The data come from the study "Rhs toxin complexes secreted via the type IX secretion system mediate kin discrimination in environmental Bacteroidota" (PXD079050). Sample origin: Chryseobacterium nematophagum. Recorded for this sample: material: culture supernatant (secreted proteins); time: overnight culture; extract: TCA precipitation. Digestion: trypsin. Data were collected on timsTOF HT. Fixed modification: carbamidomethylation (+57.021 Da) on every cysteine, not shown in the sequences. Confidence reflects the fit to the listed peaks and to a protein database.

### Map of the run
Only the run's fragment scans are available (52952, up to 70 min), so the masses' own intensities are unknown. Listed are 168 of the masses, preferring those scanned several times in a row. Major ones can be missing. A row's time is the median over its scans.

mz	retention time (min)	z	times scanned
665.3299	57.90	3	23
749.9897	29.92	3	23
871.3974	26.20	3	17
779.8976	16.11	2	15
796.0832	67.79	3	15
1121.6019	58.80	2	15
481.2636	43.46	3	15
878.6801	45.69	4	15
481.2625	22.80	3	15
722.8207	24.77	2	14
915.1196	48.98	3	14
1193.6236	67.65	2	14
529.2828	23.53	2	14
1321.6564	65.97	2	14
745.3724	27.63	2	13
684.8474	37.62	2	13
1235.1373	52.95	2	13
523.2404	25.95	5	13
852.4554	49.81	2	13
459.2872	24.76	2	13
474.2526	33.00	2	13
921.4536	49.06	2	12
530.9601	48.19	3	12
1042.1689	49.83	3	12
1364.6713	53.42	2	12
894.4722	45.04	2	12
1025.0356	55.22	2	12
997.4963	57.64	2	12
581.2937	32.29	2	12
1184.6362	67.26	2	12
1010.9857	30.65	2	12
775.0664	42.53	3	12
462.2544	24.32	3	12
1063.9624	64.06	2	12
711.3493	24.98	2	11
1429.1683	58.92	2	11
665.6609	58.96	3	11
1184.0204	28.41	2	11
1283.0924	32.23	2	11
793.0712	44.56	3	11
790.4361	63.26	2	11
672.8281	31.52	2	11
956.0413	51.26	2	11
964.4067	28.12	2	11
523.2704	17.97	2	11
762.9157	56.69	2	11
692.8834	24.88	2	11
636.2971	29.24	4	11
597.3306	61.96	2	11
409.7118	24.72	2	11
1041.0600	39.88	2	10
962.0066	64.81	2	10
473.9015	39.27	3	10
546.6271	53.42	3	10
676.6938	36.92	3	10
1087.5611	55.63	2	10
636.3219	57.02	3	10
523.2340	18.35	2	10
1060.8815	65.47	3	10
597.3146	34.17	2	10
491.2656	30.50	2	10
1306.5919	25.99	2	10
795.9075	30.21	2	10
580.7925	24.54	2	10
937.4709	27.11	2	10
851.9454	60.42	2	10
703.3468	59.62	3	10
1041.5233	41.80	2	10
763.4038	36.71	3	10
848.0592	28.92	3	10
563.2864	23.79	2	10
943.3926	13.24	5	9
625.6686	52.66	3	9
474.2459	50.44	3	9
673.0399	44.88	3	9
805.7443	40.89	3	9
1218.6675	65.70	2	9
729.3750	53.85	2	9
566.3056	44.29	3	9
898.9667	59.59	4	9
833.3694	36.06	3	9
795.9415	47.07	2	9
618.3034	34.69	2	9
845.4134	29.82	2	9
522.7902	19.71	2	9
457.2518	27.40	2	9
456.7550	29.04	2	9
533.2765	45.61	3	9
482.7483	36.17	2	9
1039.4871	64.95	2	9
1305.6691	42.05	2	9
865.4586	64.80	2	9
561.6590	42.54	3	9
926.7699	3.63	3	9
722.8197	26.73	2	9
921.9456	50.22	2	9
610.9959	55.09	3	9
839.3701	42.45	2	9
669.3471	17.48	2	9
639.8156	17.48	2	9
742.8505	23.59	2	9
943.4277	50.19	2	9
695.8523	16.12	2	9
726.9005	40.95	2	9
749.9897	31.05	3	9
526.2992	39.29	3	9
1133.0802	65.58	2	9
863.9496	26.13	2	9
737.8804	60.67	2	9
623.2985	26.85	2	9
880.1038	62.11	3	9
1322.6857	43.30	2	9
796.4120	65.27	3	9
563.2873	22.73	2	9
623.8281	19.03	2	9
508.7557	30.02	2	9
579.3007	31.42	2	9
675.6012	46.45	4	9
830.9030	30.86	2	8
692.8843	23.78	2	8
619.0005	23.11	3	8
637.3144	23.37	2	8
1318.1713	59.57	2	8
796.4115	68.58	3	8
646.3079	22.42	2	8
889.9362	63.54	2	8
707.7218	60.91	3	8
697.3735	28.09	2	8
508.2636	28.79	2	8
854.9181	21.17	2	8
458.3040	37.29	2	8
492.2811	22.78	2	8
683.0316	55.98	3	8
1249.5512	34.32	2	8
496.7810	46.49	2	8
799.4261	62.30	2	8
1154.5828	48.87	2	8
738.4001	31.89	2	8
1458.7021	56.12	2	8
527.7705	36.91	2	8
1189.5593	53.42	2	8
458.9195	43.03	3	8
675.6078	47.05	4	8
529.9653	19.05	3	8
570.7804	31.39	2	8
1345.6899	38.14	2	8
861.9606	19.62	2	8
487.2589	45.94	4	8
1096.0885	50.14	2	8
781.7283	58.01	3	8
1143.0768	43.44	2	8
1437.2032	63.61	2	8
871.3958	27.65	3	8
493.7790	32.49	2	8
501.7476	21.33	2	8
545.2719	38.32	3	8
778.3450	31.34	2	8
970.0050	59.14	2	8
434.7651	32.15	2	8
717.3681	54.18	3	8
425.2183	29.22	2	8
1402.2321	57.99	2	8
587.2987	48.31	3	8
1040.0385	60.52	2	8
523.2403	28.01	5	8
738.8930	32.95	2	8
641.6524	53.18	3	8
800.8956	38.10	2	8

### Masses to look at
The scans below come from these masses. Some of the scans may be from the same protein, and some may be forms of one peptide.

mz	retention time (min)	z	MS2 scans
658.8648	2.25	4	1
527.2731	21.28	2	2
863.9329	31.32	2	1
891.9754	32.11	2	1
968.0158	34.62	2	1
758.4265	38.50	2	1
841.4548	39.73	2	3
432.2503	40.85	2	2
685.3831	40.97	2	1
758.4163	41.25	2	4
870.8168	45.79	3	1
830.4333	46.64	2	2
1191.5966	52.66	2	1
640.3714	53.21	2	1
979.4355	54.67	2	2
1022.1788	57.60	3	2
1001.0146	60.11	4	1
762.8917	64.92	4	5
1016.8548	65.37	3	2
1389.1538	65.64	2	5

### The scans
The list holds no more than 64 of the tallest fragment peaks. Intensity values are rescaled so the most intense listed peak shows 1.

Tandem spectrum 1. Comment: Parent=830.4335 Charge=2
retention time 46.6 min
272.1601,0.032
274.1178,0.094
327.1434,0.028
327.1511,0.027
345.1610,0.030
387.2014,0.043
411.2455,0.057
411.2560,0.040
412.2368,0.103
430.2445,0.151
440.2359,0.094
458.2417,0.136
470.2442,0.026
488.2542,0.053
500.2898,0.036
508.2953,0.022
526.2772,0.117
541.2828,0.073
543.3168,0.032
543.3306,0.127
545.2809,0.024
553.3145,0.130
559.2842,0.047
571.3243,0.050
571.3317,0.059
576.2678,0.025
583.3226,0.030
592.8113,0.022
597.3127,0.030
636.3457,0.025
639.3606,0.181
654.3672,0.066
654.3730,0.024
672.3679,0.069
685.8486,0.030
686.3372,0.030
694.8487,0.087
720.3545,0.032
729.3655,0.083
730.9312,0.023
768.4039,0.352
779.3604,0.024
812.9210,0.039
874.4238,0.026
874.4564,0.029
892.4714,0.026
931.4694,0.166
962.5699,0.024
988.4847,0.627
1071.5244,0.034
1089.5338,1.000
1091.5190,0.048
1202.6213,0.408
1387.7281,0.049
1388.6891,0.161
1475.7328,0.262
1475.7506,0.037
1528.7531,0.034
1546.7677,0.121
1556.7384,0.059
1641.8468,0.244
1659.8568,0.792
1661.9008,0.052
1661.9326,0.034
Peak assignments:
y3+ 411.2455
y4+ 526.2772
y5+ 639.3606
y6+ 768.4039
y7+ 931.4694
y8+ 988.4847
y9+ 1089.5338
y10+ 1202.6213
y11+ 1388.6891
y11++ 694.8487
y12+ 1475.7328
y13+ 1546.7677
b3+ 272.1601
b4+ 458.2417
b5+ 571.3243
b6+ 672.3679
b8+ 892.4714
y9-H2O+ 1071.5244
y10-H2O++ 592.8113
y11-H2O++ 685.8486
y11-NH3++ 686.3372
y12-H2O++ 729.3655
y13-H2O+ 1528.7531
b4-H2O+ 440.2359
b5-H2O+ 553.3145
b6-H2O+ 654.3672
b8-H2O+ 874.4564
a4+ 430.2445
a5+ 543.3306
precursor+ 1659.8568
int. SW 274.1178
int. SWL 387.2014
int. SWLT 488.2542
Leading candidate: LASWLTGYEIDVHR (0.99)

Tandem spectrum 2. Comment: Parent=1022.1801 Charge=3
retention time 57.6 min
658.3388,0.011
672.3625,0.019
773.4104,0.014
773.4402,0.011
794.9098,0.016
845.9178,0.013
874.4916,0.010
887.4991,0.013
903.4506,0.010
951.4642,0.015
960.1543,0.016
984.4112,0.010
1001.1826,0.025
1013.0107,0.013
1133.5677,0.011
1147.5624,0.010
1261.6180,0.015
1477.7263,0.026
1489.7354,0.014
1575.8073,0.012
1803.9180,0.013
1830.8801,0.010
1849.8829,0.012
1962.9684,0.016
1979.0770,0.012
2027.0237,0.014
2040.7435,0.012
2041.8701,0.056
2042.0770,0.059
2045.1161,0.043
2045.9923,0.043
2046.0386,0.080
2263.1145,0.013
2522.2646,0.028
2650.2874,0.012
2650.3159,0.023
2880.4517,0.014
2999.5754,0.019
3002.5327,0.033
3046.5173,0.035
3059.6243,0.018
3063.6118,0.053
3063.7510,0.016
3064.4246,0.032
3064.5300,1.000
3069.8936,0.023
Peak assignments:
y6+ 773.4402
y7+ 874.4916
y10+ 1261.6180
y12+ 1489.7354
y13++ 794.9098
y15+ 1849.8829
y16+ 1962.9684
y21+ 2522.2646
y22+ 2650.3159
y24+++ 960.1543
b6+ 672.3625
b7+ 773.4104
b14+ 1575.8073
b15++ 845.9178
b16+ 1803.9180
precursor+ 3064.5300
Leading candidate: SVLDKETESLLNM[Oxidation]VDLEEETIEEVKR (0.90)

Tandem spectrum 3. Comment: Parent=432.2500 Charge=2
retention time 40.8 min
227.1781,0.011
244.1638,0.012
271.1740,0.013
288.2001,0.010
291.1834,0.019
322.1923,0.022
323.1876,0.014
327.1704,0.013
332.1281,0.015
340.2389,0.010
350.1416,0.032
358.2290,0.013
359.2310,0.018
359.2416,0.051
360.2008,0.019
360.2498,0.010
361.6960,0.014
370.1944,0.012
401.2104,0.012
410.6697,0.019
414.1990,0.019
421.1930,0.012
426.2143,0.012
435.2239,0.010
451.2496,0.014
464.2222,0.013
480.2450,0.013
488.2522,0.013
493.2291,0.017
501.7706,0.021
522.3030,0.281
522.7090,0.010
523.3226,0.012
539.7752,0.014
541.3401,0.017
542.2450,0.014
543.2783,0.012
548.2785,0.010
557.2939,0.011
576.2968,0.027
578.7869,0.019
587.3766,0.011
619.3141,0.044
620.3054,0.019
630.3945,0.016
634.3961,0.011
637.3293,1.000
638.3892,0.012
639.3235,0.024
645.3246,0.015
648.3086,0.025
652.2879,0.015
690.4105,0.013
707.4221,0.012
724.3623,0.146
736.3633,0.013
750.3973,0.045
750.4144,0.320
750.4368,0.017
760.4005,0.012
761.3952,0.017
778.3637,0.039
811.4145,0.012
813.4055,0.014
Peak assignments:
y2+ 288.2001
y3+ 359.2416
y4+ 522.3030
y5+ 637.3293
y6+ 750.4144
b2+ 227.1781
b5+ 576.2968
y2-NH3+ 271.1740
y5-H2O+ 619.3141
y5-NH3+ 620.3054
Leading candidate: LIDYAIR (0.90)

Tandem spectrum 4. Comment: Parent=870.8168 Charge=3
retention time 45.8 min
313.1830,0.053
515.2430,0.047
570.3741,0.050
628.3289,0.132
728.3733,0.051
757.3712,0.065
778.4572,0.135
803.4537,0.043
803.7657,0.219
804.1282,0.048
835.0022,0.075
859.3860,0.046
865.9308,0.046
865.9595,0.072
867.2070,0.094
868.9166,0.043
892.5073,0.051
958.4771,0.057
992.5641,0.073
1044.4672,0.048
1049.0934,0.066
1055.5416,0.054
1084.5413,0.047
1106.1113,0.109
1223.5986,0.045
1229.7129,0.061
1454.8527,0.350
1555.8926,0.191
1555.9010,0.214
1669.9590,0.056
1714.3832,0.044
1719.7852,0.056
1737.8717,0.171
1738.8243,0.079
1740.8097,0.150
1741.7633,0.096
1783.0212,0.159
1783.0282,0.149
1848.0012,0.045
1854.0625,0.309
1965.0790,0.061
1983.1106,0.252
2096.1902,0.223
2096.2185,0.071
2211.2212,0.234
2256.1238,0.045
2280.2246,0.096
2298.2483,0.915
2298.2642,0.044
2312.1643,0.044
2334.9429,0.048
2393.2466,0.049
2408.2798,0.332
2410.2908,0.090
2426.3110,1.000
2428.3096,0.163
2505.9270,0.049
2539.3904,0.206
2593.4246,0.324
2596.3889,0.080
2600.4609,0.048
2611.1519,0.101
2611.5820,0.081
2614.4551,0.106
Peak assignments:
y5+ 570.3741
y11+ 1229.7129
y13+ 1454.8527
y14+ 1555.8926
y14++ 778.4572
y15++ 835.0022
y16+ 1783.0212
y17+ 1854.0625
y18+ 1983.1106
y19+ 2096.1902
y20+ 2211.2212
y20++ 1106.1113
y21+ 2298.2483
y22+ 2426.3110
y23+ 2539.3904
b3+ 313.1830
b5+ 515.2430
b6+ 628.3289
b7+ 757.3712
b10+ 1055.5416
y18-H2O+ 1965.0790
y21-H2O+ 2280.2246
y22-H2O+ 2408.2798
Leading candidate: ALQSDLEANLTPKPNSTFLGLRPK (0.99)

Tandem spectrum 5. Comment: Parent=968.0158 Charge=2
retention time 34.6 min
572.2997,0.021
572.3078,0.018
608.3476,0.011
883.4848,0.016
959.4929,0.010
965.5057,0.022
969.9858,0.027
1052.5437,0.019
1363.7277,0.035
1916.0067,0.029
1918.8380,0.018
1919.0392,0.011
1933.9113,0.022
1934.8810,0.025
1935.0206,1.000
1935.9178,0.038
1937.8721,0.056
Peak assignments:
y5+ 608.3476
y8+ 965.5057
y9+ 1052.5437
y12+ 1363.7277
b5+ 572.3078
b8+ 883.4848
precursor-NH3++ 959.4929
precursor+ 1935.0206
Leading candidate: LKDNTPTLSTQQFSINK (0.90)

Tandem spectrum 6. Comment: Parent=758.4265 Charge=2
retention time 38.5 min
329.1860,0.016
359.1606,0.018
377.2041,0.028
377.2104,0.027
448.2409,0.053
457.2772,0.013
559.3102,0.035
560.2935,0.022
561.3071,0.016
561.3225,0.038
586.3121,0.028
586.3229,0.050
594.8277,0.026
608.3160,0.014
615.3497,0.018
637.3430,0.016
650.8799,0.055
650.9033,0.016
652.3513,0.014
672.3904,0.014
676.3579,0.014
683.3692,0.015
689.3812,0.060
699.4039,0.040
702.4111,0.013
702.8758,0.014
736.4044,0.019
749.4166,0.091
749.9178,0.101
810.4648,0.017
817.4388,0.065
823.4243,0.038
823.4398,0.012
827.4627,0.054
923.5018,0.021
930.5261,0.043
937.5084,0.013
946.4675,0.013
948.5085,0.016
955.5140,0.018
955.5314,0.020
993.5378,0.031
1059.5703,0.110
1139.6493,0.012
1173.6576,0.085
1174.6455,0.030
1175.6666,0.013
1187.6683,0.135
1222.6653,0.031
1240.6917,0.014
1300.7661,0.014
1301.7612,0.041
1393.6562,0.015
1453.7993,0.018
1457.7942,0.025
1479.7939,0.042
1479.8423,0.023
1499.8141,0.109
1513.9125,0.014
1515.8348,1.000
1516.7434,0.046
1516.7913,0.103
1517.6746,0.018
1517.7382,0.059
Peak assignments:
y3+ 377.2041
y4+ 448.2409
y5+ 561.3225
y6+ 689.3812
y7+ 817.4388
y8+ 930.5261
y9+ 1059.5703
y10+ 1187.6683
y11+ 1300.7661
y11++ 650.8799
b3+ 329.1860
b4+ 457.2772
b5+ 586.3229
b6+ 699.4039
b7+ 827.4627
b8+ 955.5140
b10+ 1139.6493
b11+ 1240.6917
b8-H2O+ 937.5084
b11-H2O+ 1222.6653
b12-H2O++ 676.3579
precursor-H2O++ 749.4166
precursor-NH3++ 749.9178
precursor+ 1515.8348
Leading candidate: NTLKELQQLATEK (0.99)

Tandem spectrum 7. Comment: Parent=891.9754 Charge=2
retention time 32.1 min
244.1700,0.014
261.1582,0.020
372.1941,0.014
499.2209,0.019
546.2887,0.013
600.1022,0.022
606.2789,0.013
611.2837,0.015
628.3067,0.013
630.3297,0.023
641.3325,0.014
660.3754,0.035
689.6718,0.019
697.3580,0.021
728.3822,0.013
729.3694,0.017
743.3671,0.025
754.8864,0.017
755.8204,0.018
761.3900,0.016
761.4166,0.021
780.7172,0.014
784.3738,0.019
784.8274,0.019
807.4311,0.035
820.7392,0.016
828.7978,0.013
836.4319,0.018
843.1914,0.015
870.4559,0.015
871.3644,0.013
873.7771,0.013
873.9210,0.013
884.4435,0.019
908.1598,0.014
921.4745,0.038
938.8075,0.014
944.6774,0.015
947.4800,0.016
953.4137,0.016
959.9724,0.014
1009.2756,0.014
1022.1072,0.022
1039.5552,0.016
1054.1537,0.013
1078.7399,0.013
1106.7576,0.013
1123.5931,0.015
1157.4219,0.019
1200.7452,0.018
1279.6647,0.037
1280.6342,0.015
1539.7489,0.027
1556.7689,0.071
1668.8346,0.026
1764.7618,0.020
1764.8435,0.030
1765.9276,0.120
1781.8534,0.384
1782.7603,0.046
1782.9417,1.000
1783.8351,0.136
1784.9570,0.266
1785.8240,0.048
Peak assignments:
y2+ 261.1582
y6+ 660.3754
y7+ 807.4311
y8+ 921.4745
y11+ 1279.6647
y12++ 697.3580
y13+ 1556.7689
b6+ 761.4166
b9+ 1123.5931
b11++ 641.3325
y3-NH3+ 372.1941
y13-NH3+ 1539.7489
precursor+ 1782.9417
Leading candidate: LLYNKETNFGTIQNK (0.90)

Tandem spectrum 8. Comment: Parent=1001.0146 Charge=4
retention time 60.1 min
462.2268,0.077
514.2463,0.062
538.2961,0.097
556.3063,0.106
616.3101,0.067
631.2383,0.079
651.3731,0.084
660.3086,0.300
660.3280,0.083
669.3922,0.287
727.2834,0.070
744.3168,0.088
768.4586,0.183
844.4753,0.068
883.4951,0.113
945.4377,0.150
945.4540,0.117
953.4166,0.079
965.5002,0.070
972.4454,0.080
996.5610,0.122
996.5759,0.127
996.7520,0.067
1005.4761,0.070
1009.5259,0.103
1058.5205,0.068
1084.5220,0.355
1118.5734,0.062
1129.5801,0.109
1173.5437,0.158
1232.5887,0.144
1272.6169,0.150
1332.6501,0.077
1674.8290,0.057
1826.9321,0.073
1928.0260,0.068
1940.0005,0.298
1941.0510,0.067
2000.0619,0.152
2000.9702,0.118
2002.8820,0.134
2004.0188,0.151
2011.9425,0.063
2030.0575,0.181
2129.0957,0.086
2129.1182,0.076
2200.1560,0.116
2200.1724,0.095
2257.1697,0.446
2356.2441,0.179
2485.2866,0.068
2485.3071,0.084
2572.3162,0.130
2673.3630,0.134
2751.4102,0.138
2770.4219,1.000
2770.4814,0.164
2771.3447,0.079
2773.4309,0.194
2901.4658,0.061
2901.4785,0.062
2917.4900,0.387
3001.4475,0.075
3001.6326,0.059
Peak assignments:
y7+ 844.4753
y17+ 2030.0575
y18+ 2129.1182
y19+ 2200.1560
y20+ 2257.1697
y21+ 2356.2441
y22+ 2485.2866
y23+ 2572.3162
y24+ 2673.3630
y25+ 2770.4219
y26+ 2917.4900
b6+ 631.2383
b7+ 744.3168
b10+ 1084.5220
b7-NH3+ 727.2834
precursor-NH3++++ 996.7520
Leading candidate: ATNDNDIINIFPTSEVGAVTISEYHDLNLPIEETKK (0.90)

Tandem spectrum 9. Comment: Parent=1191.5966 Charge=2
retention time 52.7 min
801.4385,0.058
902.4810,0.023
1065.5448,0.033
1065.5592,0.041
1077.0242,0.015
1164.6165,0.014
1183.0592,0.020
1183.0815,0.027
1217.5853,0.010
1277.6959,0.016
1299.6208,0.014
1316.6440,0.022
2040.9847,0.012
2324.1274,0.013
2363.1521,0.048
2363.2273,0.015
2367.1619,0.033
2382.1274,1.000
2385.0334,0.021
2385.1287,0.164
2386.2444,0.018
Peak assignments:
y7+ 801.4385
y8+ 902.4810
y9+ 1065.5448
y10+ 1164.6165
y11+ 1277.6959
y19++ 1077.0242
b11+ 1217.5853
b12+ 1316.6440
b12-NH3+ 1299.6208
Leading candidate: IDINENGNYALVYTPVEEISK selected as M+1 (0.80) or IDINEN[Deamidated]GNYALVYTPVEEISK (0.05) or other (0.15)

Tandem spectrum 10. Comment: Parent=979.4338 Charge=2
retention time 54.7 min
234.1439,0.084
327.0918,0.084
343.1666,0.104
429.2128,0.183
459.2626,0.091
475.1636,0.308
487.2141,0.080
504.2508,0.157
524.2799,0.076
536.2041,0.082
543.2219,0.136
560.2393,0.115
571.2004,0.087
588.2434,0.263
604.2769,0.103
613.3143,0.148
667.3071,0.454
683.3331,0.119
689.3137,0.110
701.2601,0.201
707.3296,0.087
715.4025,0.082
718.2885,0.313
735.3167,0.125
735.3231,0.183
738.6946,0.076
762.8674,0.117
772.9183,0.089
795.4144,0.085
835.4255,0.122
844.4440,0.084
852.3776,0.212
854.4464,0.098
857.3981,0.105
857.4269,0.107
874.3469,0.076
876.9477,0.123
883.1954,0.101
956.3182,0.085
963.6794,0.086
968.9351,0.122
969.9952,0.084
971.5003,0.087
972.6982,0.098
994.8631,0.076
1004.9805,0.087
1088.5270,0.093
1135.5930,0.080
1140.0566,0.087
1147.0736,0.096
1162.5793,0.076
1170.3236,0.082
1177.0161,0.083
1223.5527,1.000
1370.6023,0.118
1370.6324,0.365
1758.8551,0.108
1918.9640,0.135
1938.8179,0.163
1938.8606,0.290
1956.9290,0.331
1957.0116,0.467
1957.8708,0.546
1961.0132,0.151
Peak assignments:
y5+ 504.2508
y6+ 667.3071
y10+ 1223.5527
y11+ 1370.6324
b4+ 475.1636
b5+ 588.2434
b6+ 735.3167
y5-NH3+ 487.2141
b6-NH3+ 718.2885
precursor+ 1957.8708
Leading candidate: MNNDIFPCLWYDGNAK (0.90)

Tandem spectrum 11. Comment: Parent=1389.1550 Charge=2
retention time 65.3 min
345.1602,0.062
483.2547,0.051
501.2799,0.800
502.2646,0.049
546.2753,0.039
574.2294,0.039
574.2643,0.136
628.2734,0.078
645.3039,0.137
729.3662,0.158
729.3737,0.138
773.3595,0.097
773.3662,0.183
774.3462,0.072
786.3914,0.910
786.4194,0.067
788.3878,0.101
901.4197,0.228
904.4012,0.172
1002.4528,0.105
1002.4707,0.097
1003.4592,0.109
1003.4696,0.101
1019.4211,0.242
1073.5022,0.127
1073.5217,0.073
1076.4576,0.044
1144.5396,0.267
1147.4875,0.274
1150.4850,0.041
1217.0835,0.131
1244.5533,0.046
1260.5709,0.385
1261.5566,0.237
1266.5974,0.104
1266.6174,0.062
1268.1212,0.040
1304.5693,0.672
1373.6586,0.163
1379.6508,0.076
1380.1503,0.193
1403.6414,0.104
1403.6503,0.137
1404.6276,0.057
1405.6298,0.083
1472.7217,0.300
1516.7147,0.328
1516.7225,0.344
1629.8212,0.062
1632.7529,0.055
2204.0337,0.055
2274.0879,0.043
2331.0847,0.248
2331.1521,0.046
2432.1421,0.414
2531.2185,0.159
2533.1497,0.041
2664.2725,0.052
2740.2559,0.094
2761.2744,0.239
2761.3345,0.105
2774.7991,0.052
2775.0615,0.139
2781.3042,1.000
Peak assignments: none
Leading candidate: no confident match
Some peaks fit a peptide that may have been co-isolated: NMVTGAAQMDGAILVCAATDGPMPQTR, charge 2, m/z 1388.65; its peaks: b3+ 345.1602, y4+ 501.2799, b6+ 574.2643, b7+ 645.3039, y6+ 729.3737, b8+ 773.3595, y7+ 786.3914, y8+ 901.4197, b9+ 904.4012, y9+ 1002.4707, y10+ 1073.5022, y11+ 1144.5396, b12+ 1147.4875, b13+ 1260.5709, y12+ 1304.5693, b14+ 1373.6586, y13+ 1403.6414, b15+ 1472.7217, y14+ 1516.7225, b16+ 1632.7529, y23+ 2331.0847, y24+ 2432.1421, y25+ 2531.2185

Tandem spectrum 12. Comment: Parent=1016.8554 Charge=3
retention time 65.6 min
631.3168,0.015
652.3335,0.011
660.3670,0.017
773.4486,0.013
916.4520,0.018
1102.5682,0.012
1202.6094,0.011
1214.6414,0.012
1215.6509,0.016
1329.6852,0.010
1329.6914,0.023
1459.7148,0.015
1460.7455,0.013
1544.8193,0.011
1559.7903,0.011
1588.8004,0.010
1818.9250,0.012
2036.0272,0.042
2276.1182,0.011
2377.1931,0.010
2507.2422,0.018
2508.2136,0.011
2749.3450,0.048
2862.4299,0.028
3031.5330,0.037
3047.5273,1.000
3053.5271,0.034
Peak assignments:
y5+ 660.3670
y6+ 773.4486
y10++ 631.3168
y13+ 1588.8004
y20+ 2377.1931
y23+ 2749.3450
y24+ 2862.4299
b10+ 1102.5682
b11+ 1215.6509
b12+ 1329.6914
b13+ 1460.7455
b14+ 1559.7903
b20+ 2276.1182
Leading candidate: SVLDKETESLLNMVDLEEETIEEVKR (0.90)

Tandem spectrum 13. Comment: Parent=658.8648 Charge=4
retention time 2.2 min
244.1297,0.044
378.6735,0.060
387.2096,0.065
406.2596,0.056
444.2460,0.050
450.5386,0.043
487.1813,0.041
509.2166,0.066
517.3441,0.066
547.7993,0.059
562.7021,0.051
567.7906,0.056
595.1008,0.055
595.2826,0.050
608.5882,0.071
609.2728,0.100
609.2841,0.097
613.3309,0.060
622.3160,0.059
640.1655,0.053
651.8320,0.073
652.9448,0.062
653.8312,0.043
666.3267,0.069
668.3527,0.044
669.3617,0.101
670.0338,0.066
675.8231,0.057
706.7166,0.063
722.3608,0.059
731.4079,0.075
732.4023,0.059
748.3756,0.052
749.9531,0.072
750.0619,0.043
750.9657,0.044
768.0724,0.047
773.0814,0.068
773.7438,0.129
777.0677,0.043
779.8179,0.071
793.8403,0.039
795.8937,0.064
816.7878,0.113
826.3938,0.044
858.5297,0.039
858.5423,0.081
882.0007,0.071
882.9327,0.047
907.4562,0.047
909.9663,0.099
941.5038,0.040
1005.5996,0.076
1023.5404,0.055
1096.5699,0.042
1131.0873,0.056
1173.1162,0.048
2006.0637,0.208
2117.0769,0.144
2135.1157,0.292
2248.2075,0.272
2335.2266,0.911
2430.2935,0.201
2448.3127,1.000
Peak assignments:
y4+ 517.3441
y7+ 858.5297
y8+ 1005.5996
y14++ 882.0007
y16+ 2006.0637
y16+++ 669.3617
y17+ 2135.1157
y18+ 2248.2075
y18+++ 750.0619
y19+ 2335.2266
y20+ 2448.3127
y20+++ 816.7878
b17+++ 668.3527
y17-H2O+ 2117.0769
y20-H2O+ 2430.2935
Leading candidate: AIISLENEEHQHILFDLIIKEK (0.90)

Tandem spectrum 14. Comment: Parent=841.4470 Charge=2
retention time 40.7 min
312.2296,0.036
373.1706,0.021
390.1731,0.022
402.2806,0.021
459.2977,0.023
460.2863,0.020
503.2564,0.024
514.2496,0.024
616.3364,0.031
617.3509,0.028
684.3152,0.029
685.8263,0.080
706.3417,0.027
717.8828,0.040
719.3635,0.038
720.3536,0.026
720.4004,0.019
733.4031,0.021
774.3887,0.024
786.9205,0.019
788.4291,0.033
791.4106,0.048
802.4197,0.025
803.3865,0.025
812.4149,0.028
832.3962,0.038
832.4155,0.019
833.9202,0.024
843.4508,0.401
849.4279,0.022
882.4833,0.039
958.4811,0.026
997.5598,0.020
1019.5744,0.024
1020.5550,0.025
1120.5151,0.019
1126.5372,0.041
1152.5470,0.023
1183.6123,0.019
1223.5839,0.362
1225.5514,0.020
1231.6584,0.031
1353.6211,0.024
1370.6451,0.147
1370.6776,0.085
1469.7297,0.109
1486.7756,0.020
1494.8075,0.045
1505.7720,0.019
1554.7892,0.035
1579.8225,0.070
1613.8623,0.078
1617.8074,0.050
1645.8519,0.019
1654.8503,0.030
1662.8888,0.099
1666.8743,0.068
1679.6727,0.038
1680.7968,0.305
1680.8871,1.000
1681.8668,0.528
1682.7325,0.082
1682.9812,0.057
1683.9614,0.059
Peak assignments:
y3+ 402.2806
y7+ 849.4279
y9+ 1126.5372
y10+ 1223.5839
y11+ 1370.6451
y11++ 685.8263
y12+ 1469.7297
b3+ 312.2296
b4+ 459.2977
y7-NH3+ 832.3962
y11-NH3+ 1353.6211
precursor+ 1681.8668
Leading candidate: VIVFPNYNMSDVRK (0.90)

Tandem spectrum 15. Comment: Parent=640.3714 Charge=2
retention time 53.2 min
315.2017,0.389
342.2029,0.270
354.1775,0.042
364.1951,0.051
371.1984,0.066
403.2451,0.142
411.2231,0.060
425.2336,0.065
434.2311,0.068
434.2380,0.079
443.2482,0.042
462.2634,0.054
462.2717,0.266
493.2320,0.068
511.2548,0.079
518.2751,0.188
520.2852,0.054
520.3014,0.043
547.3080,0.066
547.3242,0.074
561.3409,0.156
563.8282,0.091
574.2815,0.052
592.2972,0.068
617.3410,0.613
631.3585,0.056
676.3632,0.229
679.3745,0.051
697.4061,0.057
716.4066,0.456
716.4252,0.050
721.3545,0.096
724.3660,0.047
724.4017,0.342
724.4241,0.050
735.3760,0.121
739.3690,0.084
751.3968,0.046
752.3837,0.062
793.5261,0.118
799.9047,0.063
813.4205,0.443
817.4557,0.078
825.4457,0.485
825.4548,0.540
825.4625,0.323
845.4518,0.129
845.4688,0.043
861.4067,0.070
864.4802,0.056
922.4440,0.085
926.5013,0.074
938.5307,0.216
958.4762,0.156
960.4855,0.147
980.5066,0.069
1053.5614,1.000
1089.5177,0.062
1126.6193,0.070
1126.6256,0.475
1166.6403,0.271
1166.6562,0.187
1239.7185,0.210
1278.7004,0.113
Peak assignments:
y3+ 315.2017
y4+ 462.2717
y5+ 561.3409
y6+ 724.4017
y7+ 825.4548
y8+ 938.5307
y9+ 1053.5614
y10+ 1166.6403
b3+ 342.2029
y9-H2O++ 518.2751
precursor-H2O++ 631.3585
int. LDIT 443.2482
int. DITY 493.2320
int. TYVF 511.2548
Leading candidate: ILDITYVFPAK (0.99)

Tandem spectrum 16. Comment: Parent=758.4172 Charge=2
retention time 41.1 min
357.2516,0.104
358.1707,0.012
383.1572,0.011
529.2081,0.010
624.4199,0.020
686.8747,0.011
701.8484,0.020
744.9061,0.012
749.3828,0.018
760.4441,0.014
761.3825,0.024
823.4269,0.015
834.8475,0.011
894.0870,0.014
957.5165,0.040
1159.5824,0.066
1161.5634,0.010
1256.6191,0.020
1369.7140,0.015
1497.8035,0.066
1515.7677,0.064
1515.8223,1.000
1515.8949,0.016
Peak assignments:
y3+ 357.2516
y7+ 761.3825
b5+ 624.4199
b8+ 957.5165
b10+ 1159.5824
b11+ 1256.6191
b12+ 1369.7140
precursor+ 1515.8223
Leading candidate: RLIQLMSDSDPLK (0.99)

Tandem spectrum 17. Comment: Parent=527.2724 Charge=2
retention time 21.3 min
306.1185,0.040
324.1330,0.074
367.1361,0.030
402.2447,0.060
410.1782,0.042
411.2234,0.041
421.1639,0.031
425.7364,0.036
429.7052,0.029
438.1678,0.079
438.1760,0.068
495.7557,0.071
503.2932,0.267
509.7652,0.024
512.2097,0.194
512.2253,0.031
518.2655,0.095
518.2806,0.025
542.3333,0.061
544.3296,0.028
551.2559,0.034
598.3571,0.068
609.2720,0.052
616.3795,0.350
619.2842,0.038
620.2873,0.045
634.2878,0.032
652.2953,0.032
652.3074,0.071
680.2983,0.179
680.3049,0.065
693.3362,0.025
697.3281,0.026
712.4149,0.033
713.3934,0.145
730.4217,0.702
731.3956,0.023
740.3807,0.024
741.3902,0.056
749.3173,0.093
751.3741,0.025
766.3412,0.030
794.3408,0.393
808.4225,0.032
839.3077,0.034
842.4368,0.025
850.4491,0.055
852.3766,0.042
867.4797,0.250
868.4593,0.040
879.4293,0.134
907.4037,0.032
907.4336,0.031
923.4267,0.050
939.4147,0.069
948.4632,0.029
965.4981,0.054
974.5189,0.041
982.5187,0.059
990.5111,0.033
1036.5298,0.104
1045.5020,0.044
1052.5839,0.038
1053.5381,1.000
Peak assignments:
y3+ 402.2447
y4+ 503.2932
y5+ 616.3795
y6+ 730.4217
y7+ 867.4797
y8+ 982.5187
b3+ 324.1330
b4+ 438.1760
b5+ 551.2559
b6+ 652.3074
b8+ 879.4293
y5-H2O+ 598.3571
y6-H2O+ 712.4149
y6-NH3+ 713.3934
y7-NH3+ 850.4491
y7-NH3++ 425.7364
y8-NH3+ 965.4981
b3-H2O+ 306.1185
b6-H2O+ 634.2878
a4+ 410.1782
precursor-H2O++ 518.2655
precursor+ 1053.5381
int. DHN 367.1361
Leading candidate: ADHNLTLNR (0.90)

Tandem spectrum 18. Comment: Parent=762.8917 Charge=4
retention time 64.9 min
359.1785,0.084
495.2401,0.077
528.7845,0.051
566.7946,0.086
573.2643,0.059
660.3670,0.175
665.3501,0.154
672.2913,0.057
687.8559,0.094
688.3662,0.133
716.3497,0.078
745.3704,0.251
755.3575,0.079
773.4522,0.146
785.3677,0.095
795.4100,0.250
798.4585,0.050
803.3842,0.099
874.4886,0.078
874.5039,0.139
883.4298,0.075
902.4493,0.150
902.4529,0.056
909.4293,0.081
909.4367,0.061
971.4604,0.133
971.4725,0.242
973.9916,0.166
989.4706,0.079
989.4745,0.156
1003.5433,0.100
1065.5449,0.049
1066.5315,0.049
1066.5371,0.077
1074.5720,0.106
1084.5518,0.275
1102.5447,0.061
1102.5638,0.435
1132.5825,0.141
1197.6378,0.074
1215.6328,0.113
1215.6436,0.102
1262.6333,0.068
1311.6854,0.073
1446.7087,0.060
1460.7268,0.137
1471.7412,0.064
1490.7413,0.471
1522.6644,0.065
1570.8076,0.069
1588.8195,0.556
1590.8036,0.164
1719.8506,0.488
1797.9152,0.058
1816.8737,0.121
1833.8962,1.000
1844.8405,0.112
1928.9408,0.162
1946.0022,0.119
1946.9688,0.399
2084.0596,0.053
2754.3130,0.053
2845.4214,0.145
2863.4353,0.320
The same neutral mass as scan 12, in a different charge state. The peaks in common include that scan's b10+, b11+, b13+, y5+, y6+ and y13+.
Peak assignments:
y5+ 660.3670
y6+ 773.4522
y7+ 874.5039
y8+ 1003.5433
y9+ 1132.5825
y9++ 566.7946
y11++ 687.8559
y12++ 745.3704
y13+ 1588.8195
y14+ 1719.8506
y15+ 1833.8962
y16+ 1946.9688
y16++ 973.9916
b8+ 902.4493
b9+ 989.4745
b9++ 495.2401
b10+ 1102.5638
b11+ 1215.6436
b12++ 665.3501
b13+ 1460.7268
y12-H2O+ 1471.7412
y13-H2O+ 1570.8076
y15-NH3+ 1816.8737
y16-H2O+ 1928.9408
y18-NH3++ 1065.5449
y24-NH3+ 2845.4214
b9-H2O+ 971.4725
b10-H2O+ 1084.5518
b11-H2O+ 1197.6378
b12-H2O+ 1311.6854
a10+ 1074.5720
Leading candidate: SVLDKETESLLNMVDLEEETIEEVKR (0.99)

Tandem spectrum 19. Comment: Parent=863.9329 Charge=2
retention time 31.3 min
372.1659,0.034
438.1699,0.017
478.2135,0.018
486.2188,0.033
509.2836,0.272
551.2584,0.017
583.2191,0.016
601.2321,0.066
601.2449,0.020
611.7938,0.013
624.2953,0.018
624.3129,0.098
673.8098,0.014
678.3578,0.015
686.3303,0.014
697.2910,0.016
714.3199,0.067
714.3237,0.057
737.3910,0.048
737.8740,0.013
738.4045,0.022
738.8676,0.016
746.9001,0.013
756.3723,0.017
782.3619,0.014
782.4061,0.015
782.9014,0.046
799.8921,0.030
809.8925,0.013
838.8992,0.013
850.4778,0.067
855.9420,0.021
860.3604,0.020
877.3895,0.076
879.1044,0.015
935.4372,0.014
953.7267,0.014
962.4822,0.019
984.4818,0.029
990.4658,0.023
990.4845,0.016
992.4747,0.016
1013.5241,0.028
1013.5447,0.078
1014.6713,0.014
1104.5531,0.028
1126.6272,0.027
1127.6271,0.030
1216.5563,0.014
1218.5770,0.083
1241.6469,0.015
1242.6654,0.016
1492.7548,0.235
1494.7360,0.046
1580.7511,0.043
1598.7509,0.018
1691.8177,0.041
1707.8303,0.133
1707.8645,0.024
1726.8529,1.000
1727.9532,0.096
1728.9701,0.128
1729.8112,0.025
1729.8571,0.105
Peak assignments:
y4+ 509.2836
y5+ 624.3129
y6+ 737.3910
y7+ 850.4778
y8+ 1013.5447
y9+ 1126.6272
y10+ 1241.6469
y11++ 678.3578
y12+ 1492.7548
y13++ 782.4061
b3+ 372.1659
b4+ 486.2188
b5+ 601.2321
b6+ 714.3199
b7+ 877.3895
b8+ 990.4658
b10+ 1218.5770
b13+ 1580.7511
y12-H2O++ 737.8740
b5-H2O+ 583.2191
b6-NH3+ 697.2910
b7-NH3+ 860.3604
b13-NH3++ 782.3619
a6+ 686.3303
precursor+ 1726.8529
int. AHND 438.1699
y9+ isotope 1127.6271
Leading candidate: YAHNDIYIIDPQHK (0.99)

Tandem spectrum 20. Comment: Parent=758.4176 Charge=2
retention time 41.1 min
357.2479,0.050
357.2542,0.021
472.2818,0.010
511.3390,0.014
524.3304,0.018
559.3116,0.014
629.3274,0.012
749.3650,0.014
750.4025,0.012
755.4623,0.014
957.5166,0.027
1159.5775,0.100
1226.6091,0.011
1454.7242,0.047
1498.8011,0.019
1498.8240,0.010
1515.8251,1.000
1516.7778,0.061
The same precursor as scan 16 and at about the same time. Shared peaks include scan 16's b8+, b10+ and y3+.
Peak assignments:
y3+ 357.2479
y4+ 472.2818
y5+ 559.3116
b4+ 511.3390
b6+ 755.4623
b8+ 957.5166
b10+ 1159.5775
precursor+ 1515.8251
Leading candidate: RLIQLMSDSDPLK (0.90)

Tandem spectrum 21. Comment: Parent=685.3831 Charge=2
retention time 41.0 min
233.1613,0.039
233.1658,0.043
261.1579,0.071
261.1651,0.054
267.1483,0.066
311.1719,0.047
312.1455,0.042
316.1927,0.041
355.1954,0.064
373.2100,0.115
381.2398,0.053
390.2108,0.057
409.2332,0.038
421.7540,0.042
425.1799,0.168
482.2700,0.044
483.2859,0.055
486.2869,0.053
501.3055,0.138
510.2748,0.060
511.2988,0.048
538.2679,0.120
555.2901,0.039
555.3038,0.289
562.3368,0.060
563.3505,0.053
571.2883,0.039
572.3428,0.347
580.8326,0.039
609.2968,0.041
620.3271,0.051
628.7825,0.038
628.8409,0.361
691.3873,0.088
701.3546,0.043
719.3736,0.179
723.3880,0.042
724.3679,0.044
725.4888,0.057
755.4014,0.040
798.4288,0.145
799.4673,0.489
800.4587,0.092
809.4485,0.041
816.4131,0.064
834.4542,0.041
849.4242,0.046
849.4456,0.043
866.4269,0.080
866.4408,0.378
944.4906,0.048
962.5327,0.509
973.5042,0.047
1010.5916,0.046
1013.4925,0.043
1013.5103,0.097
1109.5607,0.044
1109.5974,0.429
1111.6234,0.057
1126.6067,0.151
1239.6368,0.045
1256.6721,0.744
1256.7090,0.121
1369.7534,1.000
Peak assignments:
y3+ 373.2100
y4+ 501.3055
y5+ 572.3428
y7+ 799.4673
y8+ 962.5327
y9+ 1109.5974
y9++ 555.3038
y10+ 1256.6721
y10++ 628.8409
b2+ 261.1579
b4+ 571.2883
b6+ 798.4288
b9+ 1126.6067
y3-H2O+ 355.1954
y4-H2O+ 483.2859
y10-NH3+ 1239.6368
y10-NH3++ 620.3271
b9-NH3+ 1109.5607
b9-NH3++ 555.2901
a2+ 233.1658
precursor+ 1369.7534
int. FYNI 538.2679
Leading candidate: LFFYNIAKEPK (0.99)

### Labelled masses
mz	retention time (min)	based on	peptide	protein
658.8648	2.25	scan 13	AIISLENEEHQHILFDLIIKEK	ParB/RepB/Spo0J family partition protein (A0A3M7L7T8)
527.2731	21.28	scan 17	ADHNLTLNR	Bacterial surface antigen (D15) domain-containing protein (A0A3M7L708)
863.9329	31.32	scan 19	YAHNDIYIIDPQHK	Bacterial surface antigen (D15) domain-containing protein (A0A3M7L708)
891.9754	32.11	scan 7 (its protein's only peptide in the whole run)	LLYNKETNFGTIQNK	DUF922 domain-containing protein (A0A3M7LEG9) (rests on one peptide)
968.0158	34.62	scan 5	LKDNTPTLSTQQFSINK	Bacterial surface antigen (D15) domain-containing protein (A0A3M7L708)
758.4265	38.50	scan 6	NTLKELQQLATEK	Uncharacterized protein (A0A3M7L9R0)
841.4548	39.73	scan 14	VIVFPNYNMSDVRK	Bacterial surface antigen (D15) domain-containing protein (A0A3M7L708)
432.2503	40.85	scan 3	LIDYAIR	DUF2795 domain-containing protein (A0A3M7TC45)
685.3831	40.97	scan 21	LFFYNIAKEPK	Bacterial surface antigen (D15) domain-containing protein (A0A3M7L708)
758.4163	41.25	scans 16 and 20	RLIQLMSDSDPLK	VOC family protein (A0A3M7L7A8)
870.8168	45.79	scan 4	ALQSDLEANLTPKPNSTFLGLRPK	Bacterial surface antigen (D15) domain-containing protein (A0A3M7L708)
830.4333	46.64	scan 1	LASWLTGYEIDVHR	nusA
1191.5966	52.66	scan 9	IDINENGNYALVYTPVEEISK selected as M+1 (modification uncertain)	nusA
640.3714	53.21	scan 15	ILDITYVFPAK	Bacterial surface antigen (D15) domain-containing protein (A0A3M7L708)
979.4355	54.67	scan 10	MNNDIFPCLWYDGNAK	VOC family protein (A0A3M7L7A8)
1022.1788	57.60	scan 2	SVLDKETESLLNM[Oxidation]VDLEEETIEEVKR	nusA
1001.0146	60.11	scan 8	ATNDNDIINIFPTSEVGAVTISEYHDLNLPIEETKK	DUF1795 domain-containing protein (A0A3M7LAG8)
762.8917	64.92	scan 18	SVLDKETESLLNMVDLEEETIEEVKR	nusA
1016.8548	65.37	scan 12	SVLDKETESLLNMVDLEEETIEEVKR	nusA
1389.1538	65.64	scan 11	not assigned	-

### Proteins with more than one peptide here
- Scans 1, 2, 9, 12 and 18: 3 peptides of Transcription termination/antitermination protein NusA (nusA, A0A3M7LHM1). These scans cover residues 299-319, 330-343 and 378-403 of its 411 residues.
- Scans 4, 5, 14, 15, 17, 19 and 21: 7 peptides of Bacterial surface antigen (D15) domain-containing protein (D1632_16890, A0A3M7L708). These scans cover residues 56-90, 241-271, 286-299, 320-328 and 491-501 of its 775 residues.
- Scans 10, 16 and 20: 2 peptides of VOC family protein (D1632_12800, A0A3M7L7A8). These scans cover residues 1-16 and 251-263 of its 288 residues.